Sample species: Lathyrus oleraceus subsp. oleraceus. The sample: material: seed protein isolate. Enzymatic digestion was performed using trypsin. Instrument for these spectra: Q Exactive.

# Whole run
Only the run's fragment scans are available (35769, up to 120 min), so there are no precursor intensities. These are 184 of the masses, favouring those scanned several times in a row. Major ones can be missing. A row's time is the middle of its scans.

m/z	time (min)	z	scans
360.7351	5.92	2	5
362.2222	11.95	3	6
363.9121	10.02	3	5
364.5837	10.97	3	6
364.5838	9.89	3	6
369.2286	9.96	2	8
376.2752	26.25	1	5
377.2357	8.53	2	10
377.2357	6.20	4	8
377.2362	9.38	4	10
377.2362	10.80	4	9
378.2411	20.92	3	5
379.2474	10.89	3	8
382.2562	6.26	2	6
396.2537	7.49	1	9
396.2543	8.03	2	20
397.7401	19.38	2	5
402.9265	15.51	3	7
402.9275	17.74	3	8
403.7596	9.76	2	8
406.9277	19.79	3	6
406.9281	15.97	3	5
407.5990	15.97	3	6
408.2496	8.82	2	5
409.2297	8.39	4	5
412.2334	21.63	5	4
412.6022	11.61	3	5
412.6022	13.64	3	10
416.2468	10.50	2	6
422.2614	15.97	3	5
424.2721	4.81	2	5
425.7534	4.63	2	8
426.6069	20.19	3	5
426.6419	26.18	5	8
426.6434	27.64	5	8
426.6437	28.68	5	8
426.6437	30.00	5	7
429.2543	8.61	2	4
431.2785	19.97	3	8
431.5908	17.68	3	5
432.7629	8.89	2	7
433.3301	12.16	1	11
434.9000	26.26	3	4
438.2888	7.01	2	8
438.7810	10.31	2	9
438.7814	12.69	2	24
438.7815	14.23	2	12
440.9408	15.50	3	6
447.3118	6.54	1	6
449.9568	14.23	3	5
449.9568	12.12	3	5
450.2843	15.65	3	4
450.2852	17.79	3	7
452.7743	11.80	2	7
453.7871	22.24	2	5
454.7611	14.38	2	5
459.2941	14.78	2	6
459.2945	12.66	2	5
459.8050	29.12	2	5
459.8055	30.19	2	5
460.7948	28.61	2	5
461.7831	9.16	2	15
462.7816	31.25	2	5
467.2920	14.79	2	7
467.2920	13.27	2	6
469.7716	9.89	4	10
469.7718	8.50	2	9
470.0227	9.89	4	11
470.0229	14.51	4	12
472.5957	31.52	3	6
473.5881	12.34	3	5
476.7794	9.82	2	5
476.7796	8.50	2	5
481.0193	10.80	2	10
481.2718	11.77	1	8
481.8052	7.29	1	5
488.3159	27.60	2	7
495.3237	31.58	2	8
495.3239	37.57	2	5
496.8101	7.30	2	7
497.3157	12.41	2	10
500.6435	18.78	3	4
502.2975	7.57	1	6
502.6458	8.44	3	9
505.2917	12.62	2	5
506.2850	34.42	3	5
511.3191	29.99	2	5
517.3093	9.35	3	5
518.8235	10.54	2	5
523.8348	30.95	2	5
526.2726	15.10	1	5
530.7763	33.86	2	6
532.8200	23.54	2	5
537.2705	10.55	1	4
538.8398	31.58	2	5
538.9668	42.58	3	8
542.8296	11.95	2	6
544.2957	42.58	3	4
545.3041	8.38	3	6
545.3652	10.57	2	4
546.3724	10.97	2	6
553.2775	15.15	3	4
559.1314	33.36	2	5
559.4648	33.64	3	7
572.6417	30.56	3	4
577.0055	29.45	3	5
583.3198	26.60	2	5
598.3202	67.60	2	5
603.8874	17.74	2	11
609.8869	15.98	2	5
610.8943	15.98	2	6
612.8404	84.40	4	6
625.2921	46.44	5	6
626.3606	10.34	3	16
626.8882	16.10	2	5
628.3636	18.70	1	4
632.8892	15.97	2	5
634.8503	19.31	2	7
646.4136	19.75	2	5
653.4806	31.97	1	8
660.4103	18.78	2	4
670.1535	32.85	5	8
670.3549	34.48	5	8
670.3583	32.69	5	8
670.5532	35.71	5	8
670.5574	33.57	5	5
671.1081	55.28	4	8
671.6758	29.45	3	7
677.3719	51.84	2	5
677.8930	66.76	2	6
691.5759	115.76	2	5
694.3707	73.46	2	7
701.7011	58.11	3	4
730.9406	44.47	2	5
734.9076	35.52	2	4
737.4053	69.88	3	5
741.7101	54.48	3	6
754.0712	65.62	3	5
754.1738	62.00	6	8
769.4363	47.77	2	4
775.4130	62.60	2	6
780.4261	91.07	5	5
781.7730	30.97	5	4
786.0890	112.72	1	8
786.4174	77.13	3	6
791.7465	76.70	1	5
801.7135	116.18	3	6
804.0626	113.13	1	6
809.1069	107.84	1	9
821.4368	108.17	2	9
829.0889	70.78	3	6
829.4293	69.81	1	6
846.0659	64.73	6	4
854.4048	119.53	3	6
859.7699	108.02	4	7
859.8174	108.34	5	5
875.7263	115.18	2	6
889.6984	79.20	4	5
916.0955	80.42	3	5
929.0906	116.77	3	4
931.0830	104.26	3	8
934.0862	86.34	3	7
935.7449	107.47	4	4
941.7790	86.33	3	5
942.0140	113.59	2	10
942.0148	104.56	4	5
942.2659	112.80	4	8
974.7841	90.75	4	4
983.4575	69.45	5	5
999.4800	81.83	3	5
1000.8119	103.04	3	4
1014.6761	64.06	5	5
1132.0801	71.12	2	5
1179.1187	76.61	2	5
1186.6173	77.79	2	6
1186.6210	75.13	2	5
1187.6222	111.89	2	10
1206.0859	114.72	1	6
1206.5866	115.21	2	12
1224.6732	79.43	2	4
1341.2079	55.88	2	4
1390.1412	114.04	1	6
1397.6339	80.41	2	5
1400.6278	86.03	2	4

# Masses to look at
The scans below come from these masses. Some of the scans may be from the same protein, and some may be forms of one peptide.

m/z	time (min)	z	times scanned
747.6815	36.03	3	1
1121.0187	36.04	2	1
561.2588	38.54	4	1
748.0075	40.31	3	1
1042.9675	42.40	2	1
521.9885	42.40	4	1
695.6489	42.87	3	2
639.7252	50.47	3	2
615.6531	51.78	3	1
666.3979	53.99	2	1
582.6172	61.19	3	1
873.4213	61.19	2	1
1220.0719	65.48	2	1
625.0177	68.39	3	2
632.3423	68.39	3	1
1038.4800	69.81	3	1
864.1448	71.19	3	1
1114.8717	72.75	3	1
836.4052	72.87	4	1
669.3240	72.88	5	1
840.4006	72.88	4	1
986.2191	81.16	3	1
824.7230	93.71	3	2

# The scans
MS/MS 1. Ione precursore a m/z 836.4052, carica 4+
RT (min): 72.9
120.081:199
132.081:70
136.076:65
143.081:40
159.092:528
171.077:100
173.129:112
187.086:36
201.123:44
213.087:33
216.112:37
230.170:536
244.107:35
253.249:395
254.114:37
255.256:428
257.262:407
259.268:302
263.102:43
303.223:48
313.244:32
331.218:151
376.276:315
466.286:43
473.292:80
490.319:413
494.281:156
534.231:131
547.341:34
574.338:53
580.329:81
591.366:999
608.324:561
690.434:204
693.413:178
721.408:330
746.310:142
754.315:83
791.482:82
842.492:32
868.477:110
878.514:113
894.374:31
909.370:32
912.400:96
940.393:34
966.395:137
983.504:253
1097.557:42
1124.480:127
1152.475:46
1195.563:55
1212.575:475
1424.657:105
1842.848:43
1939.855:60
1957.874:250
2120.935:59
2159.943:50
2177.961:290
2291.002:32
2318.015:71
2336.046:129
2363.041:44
Possible peptides:
1) [TMT6plex]-TYNIFDNDPDFRDDYGWTSTVTNK[TMT6plex], 99%
Source protein: Cupin type-1 domain-containing protein (KIW84_024656, A0A9D5BCZ9)
Peak assignments:
y(1) 376.276
y(2) 490.319
y(3) 591.366
y(4) 690.434
y(5) 791.482
y(6) 878.514
b(1) 331.218
b(2) 494.281
b(3) 608.324
b(4) 721.408
b(5) 868.477
b(6) 983.504
b(8) 1212.575
b(10) 1424.657
b(13) 1842.848
b(14) 1957.874
b(15) 2120.935
b(16) 2177.961
y(2)-NH3 473.292
y(3)-NH3 574.338
b(14)-H2O 1939.855
b(16)-H2O 2159.943
a(1) 303.223
a(2) 466.286
a(3) 580.329
a(4) 693.413
internal TV-CO 173.129
internal TV 201.123
internal DP 213.087
internal GW-CO 216.112
internal GW 244.107
internal FD 263.102
internal DFRD 534.231
internal PDFRDD 746.310
immonium F 120.081
immonium Y 136.076
immonium W 159.092
whole tag 230.170

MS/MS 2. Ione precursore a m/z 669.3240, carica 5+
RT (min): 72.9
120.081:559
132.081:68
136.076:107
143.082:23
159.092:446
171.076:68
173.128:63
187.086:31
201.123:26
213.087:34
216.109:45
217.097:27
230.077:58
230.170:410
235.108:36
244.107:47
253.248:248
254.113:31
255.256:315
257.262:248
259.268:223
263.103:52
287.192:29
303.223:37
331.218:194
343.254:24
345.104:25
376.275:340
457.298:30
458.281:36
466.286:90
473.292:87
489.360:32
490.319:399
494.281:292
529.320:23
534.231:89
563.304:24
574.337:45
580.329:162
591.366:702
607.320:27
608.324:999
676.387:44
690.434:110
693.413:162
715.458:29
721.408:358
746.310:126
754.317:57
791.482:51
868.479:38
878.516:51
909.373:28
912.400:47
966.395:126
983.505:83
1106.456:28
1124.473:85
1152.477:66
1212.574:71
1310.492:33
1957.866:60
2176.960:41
Same neutral mass as scan 1, in a different charge state and at about the same time. The peaks in common include scan 1's b(8), b(14), y(1), y(2), y(3), y(4), y(5) and y(6).
Possible peptides:
1) [TMT6plex]-TYNIFDNDPDFRDDYGWTSTVTNK[TMT6plex], 99%
Source protein: Cupin type-1 domain-containing protein (KIW84_024656, A0A9D5BCZ9)
Peak assignments:
y(1) 376.275
y(2) 490.319
y(3) 591.366
y(4) 690.434
y(5) 791.482
y(6) 878.516
b(1) 331.218
b(2) 494.281
b(3) 608.324
b(4) 721.408
b(5) 868.479
b(6) 983.505
b(8) 1212.574
b(14) 1957.866
y(2)-NH3 473.292
y(3)-NH3 574.337
a(1) 303.223
a(2) 466.286
a(3) 580.329
a(4) 693.413
internal TV-CO 173.128
internal TV 201.123
internal DP 213.087
internal DN 230.077
internal FD-CO 235.108
internal GW 244.107
internal FD 263.103
internal DND 345.104
internal DFRD 534.231
internal PDFRDD 746.310
immonium F 120.081
immonium Y 136.076
immonium W 159.092
whole tag 230.170

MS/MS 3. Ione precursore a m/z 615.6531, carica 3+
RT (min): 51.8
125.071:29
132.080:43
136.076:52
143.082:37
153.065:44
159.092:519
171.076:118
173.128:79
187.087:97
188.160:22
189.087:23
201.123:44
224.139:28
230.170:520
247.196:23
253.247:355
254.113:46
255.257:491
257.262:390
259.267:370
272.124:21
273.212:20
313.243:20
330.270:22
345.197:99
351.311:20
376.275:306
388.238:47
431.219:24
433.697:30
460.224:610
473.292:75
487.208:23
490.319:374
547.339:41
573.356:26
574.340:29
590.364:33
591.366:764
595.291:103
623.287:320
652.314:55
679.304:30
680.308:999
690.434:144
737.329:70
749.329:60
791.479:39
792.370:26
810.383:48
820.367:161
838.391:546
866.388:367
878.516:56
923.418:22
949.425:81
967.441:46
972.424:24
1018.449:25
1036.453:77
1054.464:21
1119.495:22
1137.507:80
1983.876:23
Against scan 2, this peptide measures about 1497.65 Da lighter. Recurring here: that scan's y(1), y(2), y(3), y(4), y(5) and y(6). Moved by the same mass: that scan's b(14) to 460.224 (b(2) here).
Possible peptides:
1) [TMT6plex]-DDYGWTSTVTNK[TMT6plex], 99%
Source protein: Cupin type-1 domain-containing protein (KIW84_024656, A0A9D5BCZ9)
Peak assignments:
y(1) 376.275
y(2) 490.319
y(3) 591.366
y(4) 690.434
y(5) 791.479
y(6) 878.516
b(1) 345.197
b(2) 460.224
b(3) 623.287
b(4) 680.308
b(5) 866.388
b(6) 967.441
b(7) 1054.464
y(2)-NH3 473.292
y(3)-H2O 573.356
y(3)-NH3 574.340
b(6)-H2O 949.425
b(7)-H2O 1036.453
b(8)-H2O 1137.507
a(3) 595.291
a(4) 652.314
a(5) 838.391
internal TS-H2O 171.076
internal TV-CO 173.128
internal TS 189.087
internal TV 201.123
immonium Y 136.076
immonium W 159.092
whole tag 230.170

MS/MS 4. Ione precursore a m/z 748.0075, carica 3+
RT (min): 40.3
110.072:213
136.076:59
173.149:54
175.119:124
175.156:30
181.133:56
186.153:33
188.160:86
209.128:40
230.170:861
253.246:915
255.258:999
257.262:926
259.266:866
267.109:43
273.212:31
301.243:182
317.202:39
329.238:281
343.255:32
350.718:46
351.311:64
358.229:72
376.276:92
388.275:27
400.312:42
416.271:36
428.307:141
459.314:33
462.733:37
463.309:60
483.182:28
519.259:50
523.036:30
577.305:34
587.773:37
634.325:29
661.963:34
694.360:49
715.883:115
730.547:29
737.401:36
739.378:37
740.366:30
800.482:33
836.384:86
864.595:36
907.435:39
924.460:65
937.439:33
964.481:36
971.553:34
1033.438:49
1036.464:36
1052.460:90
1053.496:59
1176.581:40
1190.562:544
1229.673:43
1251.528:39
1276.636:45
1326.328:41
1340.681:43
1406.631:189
Possible peptides:
1) [+229.1629]-VVC[+45.9877]GSN[+0.9840]TDHEC[+45.9877]ENK[+229.1629]R, 90%
Source protein: Cupin type-1 domain-containing protein (KIW84_024656, A0A9D5BCZ9)
Peak assignments:
y(1) 175.119
y(5) 924.460
y(5)^2 462.733
y(6) 1053.496
y(7) 1190.562
y(9) 1406.631
b(1) 329.238
b(2) 428.307
b(3) 577.305
b(4) 634.325
b(6) 836.384
b(7) 937.439
b(8) 1052.460
y(5)-NH3 907.435
a(1) 301.243
a(2) 400.312
internal TDHE 483.182
immonium H 110.072
whole tag 230.170

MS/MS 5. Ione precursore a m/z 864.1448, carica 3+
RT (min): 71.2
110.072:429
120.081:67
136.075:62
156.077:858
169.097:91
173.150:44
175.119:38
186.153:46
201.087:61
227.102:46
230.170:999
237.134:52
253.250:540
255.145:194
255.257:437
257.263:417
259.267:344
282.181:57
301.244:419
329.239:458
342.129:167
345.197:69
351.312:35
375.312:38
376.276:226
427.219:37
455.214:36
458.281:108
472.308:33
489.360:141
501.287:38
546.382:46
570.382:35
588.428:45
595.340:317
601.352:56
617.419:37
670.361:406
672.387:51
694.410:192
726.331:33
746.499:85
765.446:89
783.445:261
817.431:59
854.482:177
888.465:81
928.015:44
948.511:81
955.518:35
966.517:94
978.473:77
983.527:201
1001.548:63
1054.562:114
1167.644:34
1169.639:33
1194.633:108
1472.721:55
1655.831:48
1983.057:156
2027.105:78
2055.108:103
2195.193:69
Possible peptides:
1) [TMT6plex]-VPEDLAEAITDNK[TMT6plex]EAPAIVH, 98%
Source protein: Cupin type-1 domain-containing protein (KIW84_024656, A0A9D5BCZ9)
Peak assignments:
y(1) 156.077
y(2) 255.145
b(1) 329.239
b(4) 670.361
b(5) 783.445
b(6) 854.482
b(7) 983.527
b(8) 1054.562
b(9) 1167.644
b(13)^2 928.015
b(15) 2055.108
y(2)-H2O 237.134
a(1) 301.244
a(15) 2027.105
internal AP 169.097
internal AE 201.087
internal PE 227.102
internal PAI 282.181
internal PED 342.129
internal PEDL 455.214
internal NK[TMT6plex] 472.308
internal NK[TMT6plex]E 601.352
internal NK[TMT6plex]EA 672.387
immonium H 110.072
whole tag 230.170

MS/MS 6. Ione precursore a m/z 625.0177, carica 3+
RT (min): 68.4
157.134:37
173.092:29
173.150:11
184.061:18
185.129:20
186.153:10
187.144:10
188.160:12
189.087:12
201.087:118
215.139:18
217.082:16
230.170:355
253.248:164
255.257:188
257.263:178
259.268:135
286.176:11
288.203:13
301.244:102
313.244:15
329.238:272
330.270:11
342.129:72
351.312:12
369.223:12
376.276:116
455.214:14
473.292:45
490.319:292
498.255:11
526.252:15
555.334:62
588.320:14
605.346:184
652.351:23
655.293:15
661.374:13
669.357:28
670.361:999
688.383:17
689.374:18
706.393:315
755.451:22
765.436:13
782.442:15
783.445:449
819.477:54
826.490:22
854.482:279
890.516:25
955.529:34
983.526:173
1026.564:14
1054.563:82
Compared with scan 5, this peptide measures about 717.38 Da lighter. Shared peaks include scan 5's b(1), b(4), b(5), b(6), b(7) and b(8).
Possible peptides:
1) [TMT6plex]-VPEDLAEAITDNK[TMT6plex], 99%
Source protein: Cupin type-1 domain-containing protein (KIW84_024656, A0A9D5BCZ9)
Peak assignments:
y(1) 376.276
y(2) 490.319
y(3) 605.346
y(4) 706.393
y(5) 819.477
y(6) 890.516
b(1) 329.238
b(3) 555.334
b(4) 670.361
b(5) 783.445
b(6) 854.482
b(7) 983.526
b(8) 1054.563
y(2)-NH3 473.292
y(3)-NH3 588.320
y(4)-H2O 688.383
b(4)-H2O 652.351
b(5)-H2O 765.436
a(1) 301.244
a(5) 755.451
a(6) 826.490
a(7) 955.529
a(8) 1026.564
internal LA-CO 157.134
internal AE-CO 173.092
internal LA 185.129
internal IT-CO 187.144
internal TD-CO 189.087
internal AE 201.087
internal IT 215.139
internal TD 217.082
internal AIT 286.176
internal PED 342.129
internal PEDL 455.214
internal PEDLA 526.252
internal PEDLAE 655.293
whole tag 230.170

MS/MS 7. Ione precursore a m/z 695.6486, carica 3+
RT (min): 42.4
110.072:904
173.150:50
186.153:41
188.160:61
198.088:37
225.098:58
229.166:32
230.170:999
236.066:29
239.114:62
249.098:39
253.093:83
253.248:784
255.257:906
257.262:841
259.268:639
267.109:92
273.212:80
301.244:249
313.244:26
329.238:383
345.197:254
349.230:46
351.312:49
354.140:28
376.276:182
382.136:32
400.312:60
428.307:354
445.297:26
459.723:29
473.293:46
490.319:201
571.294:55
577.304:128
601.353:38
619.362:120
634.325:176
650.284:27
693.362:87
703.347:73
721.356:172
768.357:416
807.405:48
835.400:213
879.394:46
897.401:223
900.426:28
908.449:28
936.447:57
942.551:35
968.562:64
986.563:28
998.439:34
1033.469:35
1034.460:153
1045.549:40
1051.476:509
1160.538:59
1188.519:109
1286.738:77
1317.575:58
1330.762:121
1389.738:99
Against scan 4, the neutral mass is about 157.08 Da lighter. Recurring here: scan 4's b(1), b(2), b(3) and b(4).
Possible peptides:
1) [+229.1629]-VVC[+45.9877]GSNTDHEC[+45.9877]ENK[+229.1629], 90%
Source protein: Cupin type-1 domain-containing protein (KIW84_024656, A0A9D5BCZ9)
Peak assignments:
y(1) 376.276
y(2) 490.319
y(3) 619.362
y(4) 768.357
y(5) 897.401
y(6) 1034.460
b(1) 329.238
b(2) 428.307
b(3) 577.304
b(4) 634.325
b(5) 721.356
b(6) 835.400
b(7) 936.447
b(8) 1051.476
b(10) 1317.575
y(2)-NH3 473.293
y(3)-H2O 601.353
y(5)-H2O 879.394
b(5)-H2O 703.347
b(8)-H2O 1033.469
b(10)-H2O^2 650.284
a(1) 301.244
a(2) 400.312
a(5) 693.362
a(6) 807.405
a(7) 908.449
internal DH-CO 225.098
internal HE-CO 239.114
internal HE-H2O 249.098
internal DH 253.093
internal HE 267.109
internal TDH 354.140
internal DHE 382.136
immonium H 110.072
whole tag 230.170

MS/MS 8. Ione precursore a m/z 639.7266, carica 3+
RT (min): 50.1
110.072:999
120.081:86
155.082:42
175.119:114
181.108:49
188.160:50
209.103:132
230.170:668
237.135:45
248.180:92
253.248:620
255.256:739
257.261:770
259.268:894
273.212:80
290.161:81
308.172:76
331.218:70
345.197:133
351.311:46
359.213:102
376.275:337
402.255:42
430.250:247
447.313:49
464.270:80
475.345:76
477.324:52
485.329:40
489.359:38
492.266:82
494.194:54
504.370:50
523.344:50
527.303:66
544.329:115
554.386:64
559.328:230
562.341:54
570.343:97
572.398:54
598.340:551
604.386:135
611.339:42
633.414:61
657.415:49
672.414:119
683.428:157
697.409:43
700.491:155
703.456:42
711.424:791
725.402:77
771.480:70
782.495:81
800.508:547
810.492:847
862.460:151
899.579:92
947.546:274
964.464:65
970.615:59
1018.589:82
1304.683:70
Possible peptides:
1) [TMT6plex]-EAPAIVHAVPVK[Succinyl]K[TMT6plex], 90%
Source protein: Cupin type-1 domain-containing protein (KIW84_024656, A0A9D5BCZ9)
Peak assignments:
y(1) 376.275
y(2) 604.386
y(3) 703.456
y(4) 800.508
y(5) 899.579
y(6) 970.615
b(1) 359.213
b(2) 430.250
b(3) 527.303
b(4) 598.340
b(5) 711.424
b(6) 810.492
b(7) 947.546
b(8) 1018.589
b(9)^2 559.328
y(4)-H2O 782.495
a(1) 331.218
a(2) 402.255
a(4) 570.343
a(5) 683.428
internal HA-CO 181.108
internal HA 209.103
internal VH 237.135
internal VHA 308.172
immonium H 110.072
whole tag 230.170

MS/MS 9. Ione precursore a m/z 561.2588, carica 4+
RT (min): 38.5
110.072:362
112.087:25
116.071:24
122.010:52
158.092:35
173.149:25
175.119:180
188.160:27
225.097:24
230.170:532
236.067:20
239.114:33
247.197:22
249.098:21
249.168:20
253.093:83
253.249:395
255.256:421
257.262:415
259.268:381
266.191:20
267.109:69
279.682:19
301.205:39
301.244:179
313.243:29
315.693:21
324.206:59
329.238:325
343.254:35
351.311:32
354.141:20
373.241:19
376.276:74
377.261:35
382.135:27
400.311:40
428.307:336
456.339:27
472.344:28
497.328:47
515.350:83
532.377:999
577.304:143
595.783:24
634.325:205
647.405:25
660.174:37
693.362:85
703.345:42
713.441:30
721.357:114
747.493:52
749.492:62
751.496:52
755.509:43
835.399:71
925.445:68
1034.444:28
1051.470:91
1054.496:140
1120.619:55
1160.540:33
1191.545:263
The same neutral mass as scan 4, at another charge, but 2 min earlier. A modification may sit on another residue here, which would move the fragments between the two sites. Recurring here: scan 4's b(1), b(2), b(3), b(4) and y(1).
Possible peptides:
1) [+229.1629]-VVC[+45.9877]GSNTDHEC[+45.9877]EN[+0.9840]K[+229.1629]R, 90%
Source protein: Cupin type-1 domain-containing protein (KIW84_024656, A0A9D5BCZ9)
Peak assignments:
y(1) 175.119
y(2) 532.377
y(3) 647.405
y(3)^2 324.206
y(5) 925.445
y(7) 1191.545
b(1) 329.238
b(2) 428.307
b(3) 577.304
b(4) 634.325
b(5) 721.357
b(6) 835.399
b(8) 1051.470
b(14)^2 1034.444
y(1)-NH3 158.092
y(2)-NH3 515.350
y(3)-NH3^2 315.693
b(5)-H2O 703.345
a(1) 301.244
a(2) 400.311
a(5) 693.362
internal DH-CO 225.097
internal HE-CO 239.114
internal HE-H2O 249.098
internal DH 253.093
internal HE 267.109
internal TDH 354.141
internal DHE 382.135
immonium H 110.072
immonium R-NH3 112.087
whole tag 230.170

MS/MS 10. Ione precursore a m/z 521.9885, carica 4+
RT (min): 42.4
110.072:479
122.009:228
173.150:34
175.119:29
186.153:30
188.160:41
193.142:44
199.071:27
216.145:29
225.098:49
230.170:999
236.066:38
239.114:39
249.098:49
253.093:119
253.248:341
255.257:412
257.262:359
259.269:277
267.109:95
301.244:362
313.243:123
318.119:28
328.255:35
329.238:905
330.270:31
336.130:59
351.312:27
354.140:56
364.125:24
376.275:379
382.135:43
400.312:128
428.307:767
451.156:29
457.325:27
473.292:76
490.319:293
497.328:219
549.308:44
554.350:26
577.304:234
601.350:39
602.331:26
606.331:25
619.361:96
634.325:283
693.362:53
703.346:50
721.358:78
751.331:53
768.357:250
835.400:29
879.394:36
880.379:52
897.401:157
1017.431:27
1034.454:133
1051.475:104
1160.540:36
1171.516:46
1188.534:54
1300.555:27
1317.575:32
The same neutral mass as scan 7, in a different charge state and at about the same time. Shared peaks include scan 7's b(8), b(10), y(1), y(2), y(3), y(4), y(5) and y(6).
Possible peptides:
1) [+229.1629]-VVC[+45.9877]GSNTDHEC[+45.9877]ENK[+229.1629], 90%
Source protein: Cupin type-1 domain-containing protein (KIW84_024656, A0A9D5BCZ9)
Peak assignments:
y(1) 376.275
y(2) 490.319
y(3) 619.361
y(4) 768.357
y(5) 897.401
y(6) 1034.454
b(1) 329.238
b(2) 428.307
b(3) 577.304
b(4) 634.325
b(5) 721.358
b(6) 835.400
b(8) 1051.475
b(9) 1188.534
b(10) 1317.575
y(2)-NH3 473.292
y(3)-H2O 601.350
y(3)-NH3 602.331
y(4)-NH3 751.331
y(5)-H2O 879.394
y(5)-NH3 880.379
y(6)-NH3 1017.431
b(5)-H2O 703.346
b(9)-NH3 1171.516
b(10)-NH3 1300.555
a(1) 301.244
a(2) 400.312
a(3) 549.308
a(4) 606.331
a(5) 693.362
a(9) 1160.540
internal DH-CO 225.098
internal HE-CO 239.114
internal HE-H2O 249.098
internal DH 253.093
internal HE 267.109
internal TDH-H2O 336.130
internal TDH 354.140
internal DHE-H2O 364.125
internal DHE 382.135
immonium H 110.072
whole tag 230.170

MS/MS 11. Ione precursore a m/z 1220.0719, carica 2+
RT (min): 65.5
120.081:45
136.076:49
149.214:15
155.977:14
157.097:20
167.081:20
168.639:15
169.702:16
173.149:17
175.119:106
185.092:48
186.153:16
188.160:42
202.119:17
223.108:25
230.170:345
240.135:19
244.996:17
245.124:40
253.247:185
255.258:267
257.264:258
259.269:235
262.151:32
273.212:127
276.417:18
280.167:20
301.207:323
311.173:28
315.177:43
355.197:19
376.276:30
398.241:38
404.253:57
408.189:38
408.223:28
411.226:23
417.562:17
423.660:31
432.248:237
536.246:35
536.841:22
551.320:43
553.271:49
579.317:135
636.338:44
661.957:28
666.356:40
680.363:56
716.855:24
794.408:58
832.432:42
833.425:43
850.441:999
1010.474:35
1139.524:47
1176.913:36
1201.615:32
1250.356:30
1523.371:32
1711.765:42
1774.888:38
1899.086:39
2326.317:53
Possible peptides:
1) [TMT6plex]-AMFTNTDESTFDPSIGAYSR, 99%
Source protein: Cupin type-1 domain-containing protein (KIW84_024656, A0A9D5BCZ9)
Peak assignments:
y(1) 175.119
y(2) 262.151
y(5) 553.271
y(6) 666.356
y(8) 850.441
b(1) 301.207
b(2) 432.248
b(3) 579.317
b(4) 680.363
b(5) 794.408
b(7) 1010.474
b(8) 1139.524
y(2)-NH3 245.124
y(3)-NH3 408.189
y(5)-NH3 536.246
y(8)-H2O 832.432
a(1) 273.212
a(2) 404.253
a(3) 551.320
internal PS-CO 157.097
internal PS-H2O 167.081
internal PS 185.092
internal PSIG 355.197
immonium F 120.081
immonium Y 136.076
whole tag 230.170

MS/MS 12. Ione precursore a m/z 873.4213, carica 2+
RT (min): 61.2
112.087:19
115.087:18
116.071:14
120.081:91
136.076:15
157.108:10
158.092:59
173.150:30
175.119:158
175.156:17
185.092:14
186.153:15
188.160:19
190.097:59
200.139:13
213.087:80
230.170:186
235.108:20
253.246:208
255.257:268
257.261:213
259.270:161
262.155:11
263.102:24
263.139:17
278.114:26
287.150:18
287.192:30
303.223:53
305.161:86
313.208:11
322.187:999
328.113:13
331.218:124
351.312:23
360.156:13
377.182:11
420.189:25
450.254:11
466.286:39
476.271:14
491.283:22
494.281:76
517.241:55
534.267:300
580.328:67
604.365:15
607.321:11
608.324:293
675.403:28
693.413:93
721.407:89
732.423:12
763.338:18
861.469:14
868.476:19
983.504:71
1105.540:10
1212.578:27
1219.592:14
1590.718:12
Relative to scan 2, this peptide measures about 1596.76 Da lighter. The peaks in common include scan 2's b(1), b(2), b(3), b(4), b(5), b(6) and b(8).
Possible peptides:
1) [TMT6plex]-TYNIFDNDPDFR, 99%
Source protein: Cupin type-1 domain-containing protein (KIW84_024656, A0A9D5BCZ9)
Peak assignments:
y(1) 175.119
y(2) 322.187
y(4) 534.267
y(6) 763.338
b(1) 331.218
b(2) 494.281
b(3) 608.324
b(4) 721.407
b(5) 868.476
b(6) 983.504
b(8) 1212.578
y(1)-H2O 157.108
y(1)-NH3 158.092
y(2)-NH3 305.161
y(3)-NH3 420.189
y(4)-NH3 517.241
b(2)-H2O 476.271
a(1) 303.223
a(2) 466.286
a(3) 580.328
a(4) 693.413
internal DP-CO 185.092
internal DP 213.087
internal FD-CO 235.108
internal FD 263.102
internal YN 278.114
internal DPD 328.113
internal PDF 360.156
immonium R-NH3 112.087
immonium F 120.081
immonium Y 136.076
whole tag 230.170

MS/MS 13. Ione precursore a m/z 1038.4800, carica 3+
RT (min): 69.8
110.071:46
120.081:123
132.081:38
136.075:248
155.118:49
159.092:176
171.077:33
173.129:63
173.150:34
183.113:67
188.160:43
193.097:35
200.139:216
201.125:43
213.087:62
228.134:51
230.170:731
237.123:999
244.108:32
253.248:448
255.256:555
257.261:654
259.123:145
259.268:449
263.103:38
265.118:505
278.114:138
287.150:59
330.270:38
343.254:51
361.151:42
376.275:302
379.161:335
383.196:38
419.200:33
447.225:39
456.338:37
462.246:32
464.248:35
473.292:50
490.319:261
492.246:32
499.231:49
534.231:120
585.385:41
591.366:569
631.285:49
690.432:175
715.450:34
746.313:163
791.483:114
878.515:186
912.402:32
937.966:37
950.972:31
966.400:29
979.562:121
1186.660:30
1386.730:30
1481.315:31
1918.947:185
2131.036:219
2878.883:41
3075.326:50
Compared with scan 2, this peptide measures about 229.17 Da lighter. Recurring here: that scan's y(1), y(2), y(3), y(4), y(5) and y(6). Shifted by that mass: that scan's b(2) to 265.118, b(3) to 379.161, b(4) to 492.246.
Possible peptides:
1) TYNIFDNDPDFRDDYGWTSTVTNK[TMT6plex], 99%
Source protein: Cupin type-1 domain-containing protein (KIW84_024656, A0A9D5BCZ9)
Peak assignments:
y(1) 376.275
y(2) 490.319
y(3) 591.366
y(4) 690.432
y(5) 791.483
y(6) 878.515
y(7) 979.562
y(14) 1918.947
y(16) 2131.036
b(2) 265.118
b(3) 379.161
b(4) 492.246
y(2)-NH3 473.292
y(14)-H2O^2 950.972
b(3)-H2O 361.151
a(2) 237.123
a(4) 464.248
internal TV-CO 173.129
internal TV-H2O 183.113
internal NI-CO 200.139
internal TV 201.125
internal DP 213.087
internal NI 228.134
internal GW 244.108
internal FD 263.103
internal YN 278.114
internal DFRD 534.231
internal PDFRD 631.285
internal PDFRDD 746.313
immonium F 120.081
immonium Y 136.075
immonium W 159.092
whole tag 230.170

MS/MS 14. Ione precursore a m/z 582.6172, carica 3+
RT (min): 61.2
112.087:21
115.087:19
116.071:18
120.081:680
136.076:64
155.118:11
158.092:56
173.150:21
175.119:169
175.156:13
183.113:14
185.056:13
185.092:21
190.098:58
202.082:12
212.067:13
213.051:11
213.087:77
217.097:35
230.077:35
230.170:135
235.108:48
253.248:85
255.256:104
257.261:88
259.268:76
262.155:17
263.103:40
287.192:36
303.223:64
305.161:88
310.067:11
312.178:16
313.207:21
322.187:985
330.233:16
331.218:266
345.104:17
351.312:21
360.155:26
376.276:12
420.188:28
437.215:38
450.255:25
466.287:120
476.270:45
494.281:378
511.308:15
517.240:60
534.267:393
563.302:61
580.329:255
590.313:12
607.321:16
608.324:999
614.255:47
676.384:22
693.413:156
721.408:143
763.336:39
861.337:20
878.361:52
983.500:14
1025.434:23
The same neutral mass as scan 12, at another charge and at about the same time. The peaks in common include that scan's b(2), b(3), b(4), b(6), y(1), y(2), y(4) and y(6).
Possible peptides:
1) [TMT6plex]-TYNIFDNDPDFR, 99%
Source protein: Cupin type-1 domain-containing protein (KIW84_024656, A0A9D5BCZ9)
Peak assignments:
y(1) 175.119
y(2) 322.187
y(3) 437.215
y(4) 534.267
y(6) 763.336
y(7) 878.361
y(8) 1025.434
b(1) 331.218
b(2) 494.281
b(3) 608.324
b(4) 721.408
b(6) 983.500
y(1)-NH3 158.092
y(2)-NH3 305.161
y(3)-NH3 420.188
y(4)-NH3 517.240
y(7)-NH3 861.337
b(2)-H2O 476.270
b(3)-H2O 590.313
a(1) 303.223
a(2) 466.287
a(3) 580.329
a(4) 693.413
internal DP-CO 185.092
internal DN-CO 202.082
internal DP 213.087
internal DN 230.077
internal FD-CO 235.108
internal FD 263.103
internal DND 345.104
internal PDF 360.155
immonium R-NH3 112.087
immonium F 120.081
immonium Y 136.076
whole tag 230.170

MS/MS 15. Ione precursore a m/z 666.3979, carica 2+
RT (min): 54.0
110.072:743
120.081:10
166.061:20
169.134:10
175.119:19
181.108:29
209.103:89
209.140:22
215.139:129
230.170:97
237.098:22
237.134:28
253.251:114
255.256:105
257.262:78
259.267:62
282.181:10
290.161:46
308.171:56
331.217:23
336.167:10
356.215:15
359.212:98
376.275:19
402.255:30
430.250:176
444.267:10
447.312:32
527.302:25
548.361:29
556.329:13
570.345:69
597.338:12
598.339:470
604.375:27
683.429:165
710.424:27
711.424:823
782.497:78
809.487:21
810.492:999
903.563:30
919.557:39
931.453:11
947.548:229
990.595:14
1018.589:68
Compared with scan 8, this peptide measures about 585.38 Da lighter. Shared peaks include that scan's b(1), b(2), b(3), b(4), b(5), b(6), b(7) and b(8).
Possible peptides:
1) [TMT6plex]-EAPAIVHAVPV, 99%
Source protein: Cupin type-1 domain-containing protein (KIW84_024656, A0A9D5BCZ9)
Peak assignments:
y(2) 215.139
b(1) 359.212
b(2) 430.250
b(3) 527.302
b(4) 598.339
b(5) 711.424
b(6) 810.492
b(7) 947.548
b(8) 1018.589
a(1) 331.217
a(2) 402.255
a(4) 570.345
a(5) 683.429
a(6) 782.497
a(7) 919.557
a(8) 990.595
internal HA-CO 181.108
internal HA 209.103
internal VH-CO 209.140
internal VH 237.134
internal PAI 282.181
internal VHA 308.171
immonium H 110.072
whole tag 230.170

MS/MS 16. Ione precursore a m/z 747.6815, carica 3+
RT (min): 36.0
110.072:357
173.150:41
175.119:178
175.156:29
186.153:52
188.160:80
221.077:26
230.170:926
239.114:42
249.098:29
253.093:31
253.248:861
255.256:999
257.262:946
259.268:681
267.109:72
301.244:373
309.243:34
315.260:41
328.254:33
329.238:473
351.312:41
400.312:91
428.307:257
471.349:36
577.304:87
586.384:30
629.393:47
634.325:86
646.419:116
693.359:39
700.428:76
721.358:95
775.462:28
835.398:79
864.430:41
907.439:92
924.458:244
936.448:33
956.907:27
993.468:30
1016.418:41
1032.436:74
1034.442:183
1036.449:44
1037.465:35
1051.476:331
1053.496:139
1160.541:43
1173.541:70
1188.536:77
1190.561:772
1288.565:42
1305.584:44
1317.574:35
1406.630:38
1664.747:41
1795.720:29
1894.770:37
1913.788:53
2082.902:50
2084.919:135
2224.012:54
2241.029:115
Compared with scan 4, the neutral mass is about 0.98 Da lighter. Recurring here: that scan's b(2), b(3), b(4), y(1), y(5), y(6), y(7) and y(9). Moved by the same mass: that scan's b(6) to 835.398, b(7) to 936.448, b(8) to 1051.476.
Possible peptides:
1) [+229.1629]-VVC[+45.9877]GSNTDHEC[+45.9877]ENK[+229.1629]R, 90%
Source protein: Cupin type-1 domain-containing protein (KIW84_024656, A0A9D5BCZ9)
Peak assignments:
y(1) 175.119
y(3) 646.419
y(4) 775.462
y(5) 924.458
y(6) 1053.496
y(7) 1190.561
y(8) 1305.584
y(9) 1406.630
y(14)^2 956.907
b(1) 329.238
b(2) 428.307
b(3) 577.304
b(4) 634.325
b(5) 721.358
b(6) 835.398
b(7) 936.448
b(8) 1051.476
b(9) 1188.536
b(10) 1317.574
y(3)-NH3 629.393
y(5)-NH3 907.439
y(7)-NH3 1173.541
y(8)-NH3 1288.565
y(13)-H2O 1795.720
y(14)-H2O 1894.770
b(8)-NH3 1034.442
a(1) 301.244
a(2) 400.312
a(5) 693.359
a(9) 1160.541
parent 2241.029
internal HE-CO 239.114
internal HE-H2O 249.098
internal DH 253.093
internal HE 267.109
immonium H 110.072
whole tag 230.170

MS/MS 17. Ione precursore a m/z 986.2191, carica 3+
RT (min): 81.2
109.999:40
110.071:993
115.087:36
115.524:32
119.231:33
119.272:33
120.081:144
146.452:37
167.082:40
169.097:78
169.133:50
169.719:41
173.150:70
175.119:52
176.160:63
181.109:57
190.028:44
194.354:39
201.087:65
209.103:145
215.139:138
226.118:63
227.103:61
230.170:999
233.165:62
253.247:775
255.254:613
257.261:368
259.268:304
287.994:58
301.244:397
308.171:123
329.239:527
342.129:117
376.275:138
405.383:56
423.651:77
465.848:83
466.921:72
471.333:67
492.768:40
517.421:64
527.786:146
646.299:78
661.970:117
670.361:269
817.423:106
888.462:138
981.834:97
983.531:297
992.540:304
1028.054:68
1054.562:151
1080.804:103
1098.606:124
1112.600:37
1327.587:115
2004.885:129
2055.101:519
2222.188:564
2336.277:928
Compared with scan 5, this peptide measures about 366.22 Da heavier. The peaks in common include that scan's b(1), b(4), b(7), b(8) and b(15).
Possible peptides:
1) [TMT6plex]-VPEDLAEAITDNK[TMT6plex]EAPAIVHAVPV, 80%
Source protein: Cupin type-1 domain-containing protein (KIW84_024656, A0A9D5BCZ9), if the peptide is right
Peak assignments:
y(2) 215.139
b(1) 329.239
b(4) 670.361
b(7) 983.531
b(8) 1054.562
b(14)^2 992.540
b(15) 2055.101
b(15)^2 1028.054
b(18) 2336.277
a(1) 301.244
internal VHA 308.171
internal PED 342.129
immonium H 110.071
whole tag 230.170

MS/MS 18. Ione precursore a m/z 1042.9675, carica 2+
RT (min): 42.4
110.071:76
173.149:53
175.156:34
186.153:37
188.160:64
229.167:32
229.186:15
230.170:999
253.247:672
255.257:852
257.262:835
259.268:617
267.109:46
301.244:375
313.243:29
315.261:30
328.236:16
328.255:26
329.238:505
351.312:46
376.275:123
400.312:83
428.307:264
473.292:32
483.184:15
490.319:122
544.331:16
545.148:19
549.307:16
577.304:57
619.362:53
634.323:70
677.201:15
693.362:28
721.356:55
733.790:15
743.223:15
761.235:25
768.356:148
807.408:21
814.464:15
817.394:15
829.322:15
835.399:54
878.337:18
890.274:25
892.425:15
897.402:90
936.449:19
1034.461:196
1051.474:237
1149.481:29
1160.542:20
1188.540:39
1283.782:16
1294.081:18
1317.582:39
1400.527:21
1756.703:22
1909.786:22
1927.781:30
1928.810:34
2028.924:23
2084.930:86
Same neutral mass as scan 7, in a different charge state and at about the same time. Shared peaks include that scan's b(8), b(10), y(1), y(2), y(3), y(4), y(5) and y(6).
Possible peptides:
1) [+229.1629]-VVC[+45.9877]GSNTDHEC[+45.9877]ENK[+229.1629], 90%
Source protein: Cupin type-1 domain-containing protein (KIW84_024656, A0A9D5BCZ9)
Peak assignments:
y(1) 376.275
y(2) 490.319
y(3) 619.362
y(4) 768.356
y(5) 897.402
y(6) 1034.461
y(7) 1149.481
y(12)^2 829.322
y(13) 1756.703
b(1) 329.238
b(2) 428.307
b(3) 577.304
b(4) 634.323
b(5) 721.356
b(6) 835.399
b(7) 936.449
b(8) 1051.474
b(9) 1188.540
b(10) 1317.582
b(11)^2 733.790
y(2)-NH3 473.292
b(6)-H2O 817.394
a(1) 301.244
a(2) 400.312
a(3) 549.307
a(5) 693.362
a(6) 807.408
a(9) 1160.542
parent 2084.930
internal TDHE 483.184
internal HEC[+45.9877]E 545.148
immonium H 110.071
whole tag 230.170

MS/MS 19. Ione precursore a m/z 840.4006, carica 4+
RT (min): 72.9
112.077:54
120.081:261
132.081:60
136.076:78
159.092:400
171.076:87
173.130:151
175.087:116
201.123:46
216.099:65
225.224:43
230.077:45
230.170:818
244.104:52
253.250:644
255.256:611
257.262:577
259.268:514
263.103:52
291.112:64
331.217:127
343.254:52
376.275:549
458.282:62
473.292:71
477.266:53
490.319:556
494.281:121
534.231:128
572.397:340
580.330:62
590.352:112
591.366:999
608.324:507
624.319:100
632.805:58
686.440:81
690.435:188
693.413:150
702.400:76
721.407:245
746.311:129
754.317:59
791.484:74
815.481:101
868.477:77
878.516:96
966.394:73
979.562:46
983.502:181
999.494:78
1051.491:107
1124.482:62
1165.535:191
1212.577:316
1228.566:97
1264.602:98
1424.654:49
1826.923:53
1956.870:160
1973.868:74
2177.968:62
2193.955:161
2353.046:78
Possible peptides:
1) [TMT6plex]-TYNIFDNDP[Oxidation]DFRDDYGWTSTVTNK[TMT6plex], 25%
2) [TMT6plex]-TYNIFDNDPDFRDDYGW[Oxidation]TSTVTNK[TMT6plex], 25%
These differ only in where the modification sits.
Source protein: Cupin type-1 domain-containing protein (KIW84_024656, A0A9D5BCZ9), if the peptide is right
Peak assignments (first sequence):
y(1) 376.275
y(2) 490.319
y(3) 591.366
y(4) 690.435
y(5) 791.484
y(6) 878.516
y(7) 979.562
b(1) 331.217
b(2) 494.281
b(3) 608.324
b(4) 721.407
b(5) 868.477
b(6) 983.502
b(8) 1212.577
b(14) 1973.868
b(16) 2193.955
y(2)-NH3 473.292
y(22)-NH3^2 1424.654
a(3) 580.330
a(4) 693.413
internal TV-CO 173.130
internal TV 201.123
internal TN 216.099
internal DN 230.077
internal FD 263.103
internal DFRD 534.231
immonium F 120.081
immonium Y 136.076
immonium W 159.092
whole tag 230.170

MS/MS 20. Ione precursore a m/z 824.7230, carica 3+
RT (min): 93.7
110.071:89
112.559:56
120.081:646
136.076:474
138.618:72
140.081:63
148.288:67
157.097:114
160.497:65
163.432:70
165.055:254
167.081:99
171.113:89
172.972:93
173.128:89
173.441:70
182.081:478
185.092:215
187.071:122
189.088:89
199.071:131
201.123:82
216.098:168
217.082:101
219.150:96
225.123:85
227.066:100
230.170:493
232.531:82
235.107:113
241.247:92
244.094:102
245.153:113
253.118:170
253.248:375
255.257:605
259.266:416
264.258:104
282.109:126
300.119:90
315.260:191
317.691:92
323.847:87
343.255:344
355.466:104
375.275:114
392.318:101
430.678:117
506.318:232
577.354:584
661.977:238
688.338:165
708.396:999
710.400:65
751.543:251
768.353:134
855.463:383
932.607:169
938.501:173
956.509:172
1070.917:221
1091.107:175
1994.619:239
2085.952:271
Possible peptides:
1) [TMT6plex]-IYAMFTNTDESTFDPSIGAY, 90%
Source protein: Cupin type-1 domain-containing protein (KIW84_024656, A0A9D5BCZ9)
Peak assignments:
y(1) 182.081
y(2) 253.118
b(1) 343.255
b(2) 506.318
b(3) 577.354
b(4) 708.396
b(5) 855.463
b(6) 956.509
y(2)-H2O 235.107
b(6)-H2O 938.501
a(1) 315.260
internal DPS-H2O 282.109
internal DPS 300.119
immonium F 120.081
immonium Y 136.076
whole tag 230.170

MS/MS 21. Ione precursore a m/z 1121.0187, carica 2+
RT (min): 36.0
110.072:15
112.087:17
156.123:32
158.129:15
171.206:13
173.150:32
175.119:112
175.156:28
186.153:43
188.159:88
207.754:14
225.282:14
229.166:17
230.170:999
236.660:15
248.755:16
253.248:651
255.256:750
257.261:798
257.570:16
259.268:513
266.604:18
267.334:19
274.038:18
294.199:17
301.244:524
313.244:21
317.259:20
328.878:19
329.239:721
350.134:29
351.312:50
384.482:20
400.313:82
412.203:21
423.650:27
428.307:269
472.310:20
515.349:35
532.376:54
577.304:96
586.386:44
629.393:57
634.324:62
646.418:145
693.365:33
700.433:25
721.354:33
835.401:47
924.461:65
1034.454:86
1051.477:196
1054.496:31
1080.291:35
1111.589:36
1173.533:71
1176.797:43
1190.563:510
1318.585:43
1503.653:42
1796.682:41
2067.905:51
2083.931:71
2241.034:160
The same neutral mass as scan 16, in a different charge state and at about the same time. Shared peaks include scan 16's b(4), b(5), b(6), b(8), y(1), y(3), y(5) and y(7).
Possible peptides:
1) [+229.1629]-VVC[+45.9877]GSNTDHEC[+45.9877]ENK[+229.1629]R, 90%
Source protein: Cupin type-1 domain-containing protein (KIW84_024656, A0A9D5BCZ9)
Peak assignments:
y(1) 175.119
y(2) 532.376
y(3) 646.418
y(5) 924.461
y(7) 1190.563
b(1) 329.239
b(2) 428.307
b(3) 577.304
b(4) 634.324
b(5) 721.354
b(6) 835.401
b(8) 1051.477
y(2)-NH3 515.349
y(3)-NH3 629.393
y(7)-NH3 1173.533
y(10)-NH3 1503.653
y(13)-NH3 1796.682
b(8)-NH3 1034.454
a(1) 301.244
a(2) 400.313
a(5) 693.365
parent 2241.034
immonium H 110.072
immonium R-NH3 112.087
whole tag 230.170

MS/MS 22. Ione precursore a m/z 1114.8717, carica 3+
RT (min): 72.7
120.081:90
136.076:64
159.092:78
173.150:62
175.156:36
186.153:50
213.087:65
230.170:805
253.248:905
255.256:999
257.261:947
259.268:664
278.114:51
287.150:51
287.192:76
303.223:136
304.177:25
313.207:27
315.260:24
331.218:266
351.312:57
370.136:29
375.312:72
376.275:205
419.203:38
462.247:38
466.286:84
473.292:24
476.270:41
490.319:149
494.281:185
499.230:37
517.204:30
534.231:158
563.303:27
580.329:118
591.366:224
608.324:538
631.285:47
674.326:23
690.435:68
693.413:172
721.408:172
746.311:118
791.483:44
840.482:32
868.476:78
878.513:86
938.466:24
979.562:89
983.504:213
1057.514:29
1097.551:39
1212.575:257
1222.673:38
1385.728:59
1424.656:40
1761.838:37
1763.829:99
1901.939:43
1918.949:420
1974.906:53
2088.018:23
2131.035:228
Same neutral mass as scan 1, at another charge and at about the same time. Shared peaks include scan 1's b(8), b(10), y(1), y(2), y(3), y(4), y(5) and y(6).
Possible peptides:
1) [TMT6plex]-TYNIFDNDPDFRDDYGWTSTVTNK[TMT6plex], 99%
Source protein: Cupin type-1 domain-containing protein (KIW84_024656, A0A9D5BCZ9)
Peak assignments:
y(1) 376.275
y(2) 490.319
y(3) 591.366
y(4) 690.435
y(5) 791.483
y(6) 878.513
y(7) 979.562
y(9) 1222.673
y(10) 1385.728
y(14) 1918.949
y(16) 2131.035
b(1) 331.218
b(2) 494.281
b(3) 608.324
b(4) 721.408
b(5) 868.476
b(6) 983.504
b(7) 1097.551
b(8) 1212.575
b(10) 1424.656
y(2)-NH3 473.292
y(14)-NH3 1901.939
y(16)-NH3^2 1057.514
b(2)-H2O 476.270
a(1) 303.223
a(2) 466.286
a(3) 580.329
a(4) 693.413
a(5) 840.482
internal DP 213.087
internal YN 278.114
internal FR 304.177
internal DFR 419.203
internal DFRD 534.231
internal PDFRD 631.285
internal PDFRDD 746.311
immonium F 120.081
immonium Y 136.076
immonium W 159.092
whole tag 230.170

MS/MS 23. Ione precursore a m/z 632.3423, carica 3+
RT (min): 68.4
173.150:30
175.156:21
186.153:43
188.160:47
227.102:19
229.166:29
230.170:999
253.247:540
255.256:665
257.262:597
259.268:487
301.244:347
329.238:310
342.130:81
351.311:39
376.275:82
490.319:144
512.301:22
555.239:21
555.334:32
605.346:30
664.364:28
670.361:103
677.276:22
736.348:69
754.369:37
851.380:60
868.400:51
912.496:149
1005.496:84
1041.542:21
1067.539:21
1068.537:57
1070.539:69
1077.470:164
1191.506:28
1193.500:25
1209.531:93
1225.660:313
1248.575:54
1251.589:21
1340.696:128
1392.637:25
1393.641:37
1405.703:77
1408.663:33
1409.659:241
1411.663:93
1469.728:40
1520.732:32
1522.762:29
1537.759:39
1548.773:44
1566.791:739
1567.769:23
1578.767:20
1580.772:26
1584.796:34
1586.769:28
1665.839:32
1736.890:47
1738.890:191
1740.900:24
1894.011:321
Compared with scan 6, this peptide measures about 21.97 Da heavier. The peaks in common include scan 6's b(1), b(3), b(4), y(1), y(2) and y(3).
Possible peptides:
1) [TMT6plex]-VPEDLAEAITDNK[TMT6plex], carrying a sodium ion in place of a proton (+21.982 Da) at an undetermined site, 90%
Source protein: Cupin type-1 domain-containing protein (KIW84_024656, A0A9D5BCZ9)
Peak assignments:
y(1) 376.275
y(2) 490.319
y(3) 605.346
y(7) 1041.542
y(9) 1225.660
y(10) 1340.696
y(11) 1469.728
y(12) 1566.791
b(1) 329.238
b(3) 555.334
b(4) 670.361
b(11) 1405.703
y(12)-H2O 1548.773
a(1) 301.244
internal PED 342.130
internal PEDLAE[Cation:Na] 677.276
whole tag 230.170

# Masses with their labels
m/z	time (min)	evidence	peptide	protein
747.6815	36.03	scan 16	[+229.1629]-VVC[+45.9877]GSNTDHEC[+45.9877]ENK[+229.1629]R	Cupin type-1 domain-containing protein (A0A9D5BCZ9)
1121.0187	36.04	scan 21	[+229.1629]-VVC[+45.9877]GSNTDHEC[+45.9877]ENK[+229.1629]R	Cupin type-1 domain-containing protein (A0A9D5BCZ9)
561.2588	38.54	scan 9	[+229.1629]-VVC[+45.9877]GSNTDHEC[+45.9877]EN[+0.9840]K[+229.1629]R	Cupin type-1 domain-containing protein (A0A9D5BCZ9)
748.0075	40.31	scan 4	[+229.1629]-VVC[+45.9877]GSN[+0.9840]TDHEC[+45.9877]ENK[+229.1629]R	Cupin type-1 domain-containing protein (A0A9D5BCZ9)
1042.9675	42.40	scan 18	[+229.1629]-VVC[+45.9877]GSNTDHEC[+45.9877]ENK[+229.1629]	Cupin type-1 domain-containing protein (A0A9D5BCZ9)
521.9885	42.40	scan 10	[+229.1629]-VVC[+45.9877]GSNTDHEC[+45.9877]ENK[+229.1629]	Cupin type-1 domain-containing protein (A0A9D5BCZ9)
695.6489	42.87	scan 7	[+229.1629]-VVC[+45.9877]GSNTDHEC[+45.9877]ENK[+229.1629]	Cupin type-1 domain-containing protein (A0A9D5BCZ9)
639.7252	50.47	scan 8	[TMT6plex]-EAPAIVHAVPVK[Succinyl]K[TMT6plex]	Cupin type-1 domain-containing protein (A0A9D5BCZ9)
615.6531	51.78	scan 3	[TMT6plex]-DDYGWTSTVTNK[TMT6plex]	Cupin type-1 domain-containing protein (A0A9D5BCZ9)
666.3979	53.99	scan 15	[TMT6plex]-EAPAIVHAVPV	Cupin type-1 domain-containing protein (A0A9D5BCZ9)
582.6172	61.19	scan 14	[TMT6plex]-TYNIFDNDPDFR	Cupin type-1 domain-containing protein (A0A9D5BCZ9)
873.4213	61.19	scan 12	[TMT6plex]-TYNIFDNDPDFR	Cupin type-1 domain-containing protein (A0A9D5BCZ9)
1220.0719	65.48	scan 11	[TMT6plex]-AMFTNTDESTFDPSIGAYSR	Cupin type-1 domain-containing protein (A0A9D5BCZ9)
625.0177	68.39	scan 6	[TMT6plex]-VPEDLAEAITDNK[TMT6plex]	Cupin type-1 domain-containing protein (A0A9D5BCZ9)
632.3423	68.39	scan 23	[TMT6plex]-VPEDLAEAITDNK[TMT6plex] and a sodium ion in place of a proton (+21.982 Da), position not fixed by the fragments	Cupin type-1 domain-containing protein (A0A9D5BCZ9)
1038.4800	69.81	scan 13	TYNIFDNDPDFRDDYGWTSTVTNK[TMT6plex]	Cupin type-1 domain-containing protein (A0A9D5BCZ9)
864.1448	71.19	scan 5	[TMT6plex]-VPEDLAEAITDNK[TMT6plex]EAPAIVH	Cupin type-1 domain-containing protein (A0A9D5BCZ9)
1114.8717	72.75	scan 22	[TMT6plex]-TYNIFDNDPDFRDDYGWTSTVTNK[TMT6plex]	Cupin type-1 domain-containing protein (A0A9D5BCZ9)
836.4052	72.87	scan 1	[TMT6plex]-TYNIFDNDPDFRDDYGWTSTVTNK[TMT6plex]	Cupin type-1 domain-containing protein (A0A9D5BCZ9)
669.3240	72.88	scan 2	[TMT6plex]-TYNIFDNDPDFRDDYGWTSTVTNK[TMT6plex]	Cupin type-1 domain-containing protein (A0A9D5BCZ9)
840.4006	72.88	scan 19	[TMT6plex]-TYNIFDNDP[Oxidation]DFRDDYGWTSTVTNK[TMT6plex] (only a guess)	Cupin type-1 domain-containing protein (A0A9D5BCZ9), if the peptide is right
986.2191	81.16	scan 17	[TMT6plex]-VPEDLAEAITDNK[TMT6plex]EAPAIVHAVPV (uncertain)	Cupin type-1 domain-containing protein (A0A9D5BCZ9), if the peptide is right
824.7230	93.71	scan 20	[TMT6plex]-IYAMFTNTDESTFDPSIGAY	Cupin type-1 domain-containing protein (A0A9D5BCZ9)

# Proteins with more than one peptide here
- Scans 1, 2, 3, 4, 5, 6, 7, 8, 9, 10, 11, 12, 13, 14, 15, 16, 18, 20, 21, 22 and 23: 11 peptides of Cupin type-1 domain-containing protein (KIW84_024656, A0A9D5BCZ9). These scans cover residues 152-173, 192-217, 244-267 and 313-327 of its 822 residues. Scans 17 and 19 may belong here too.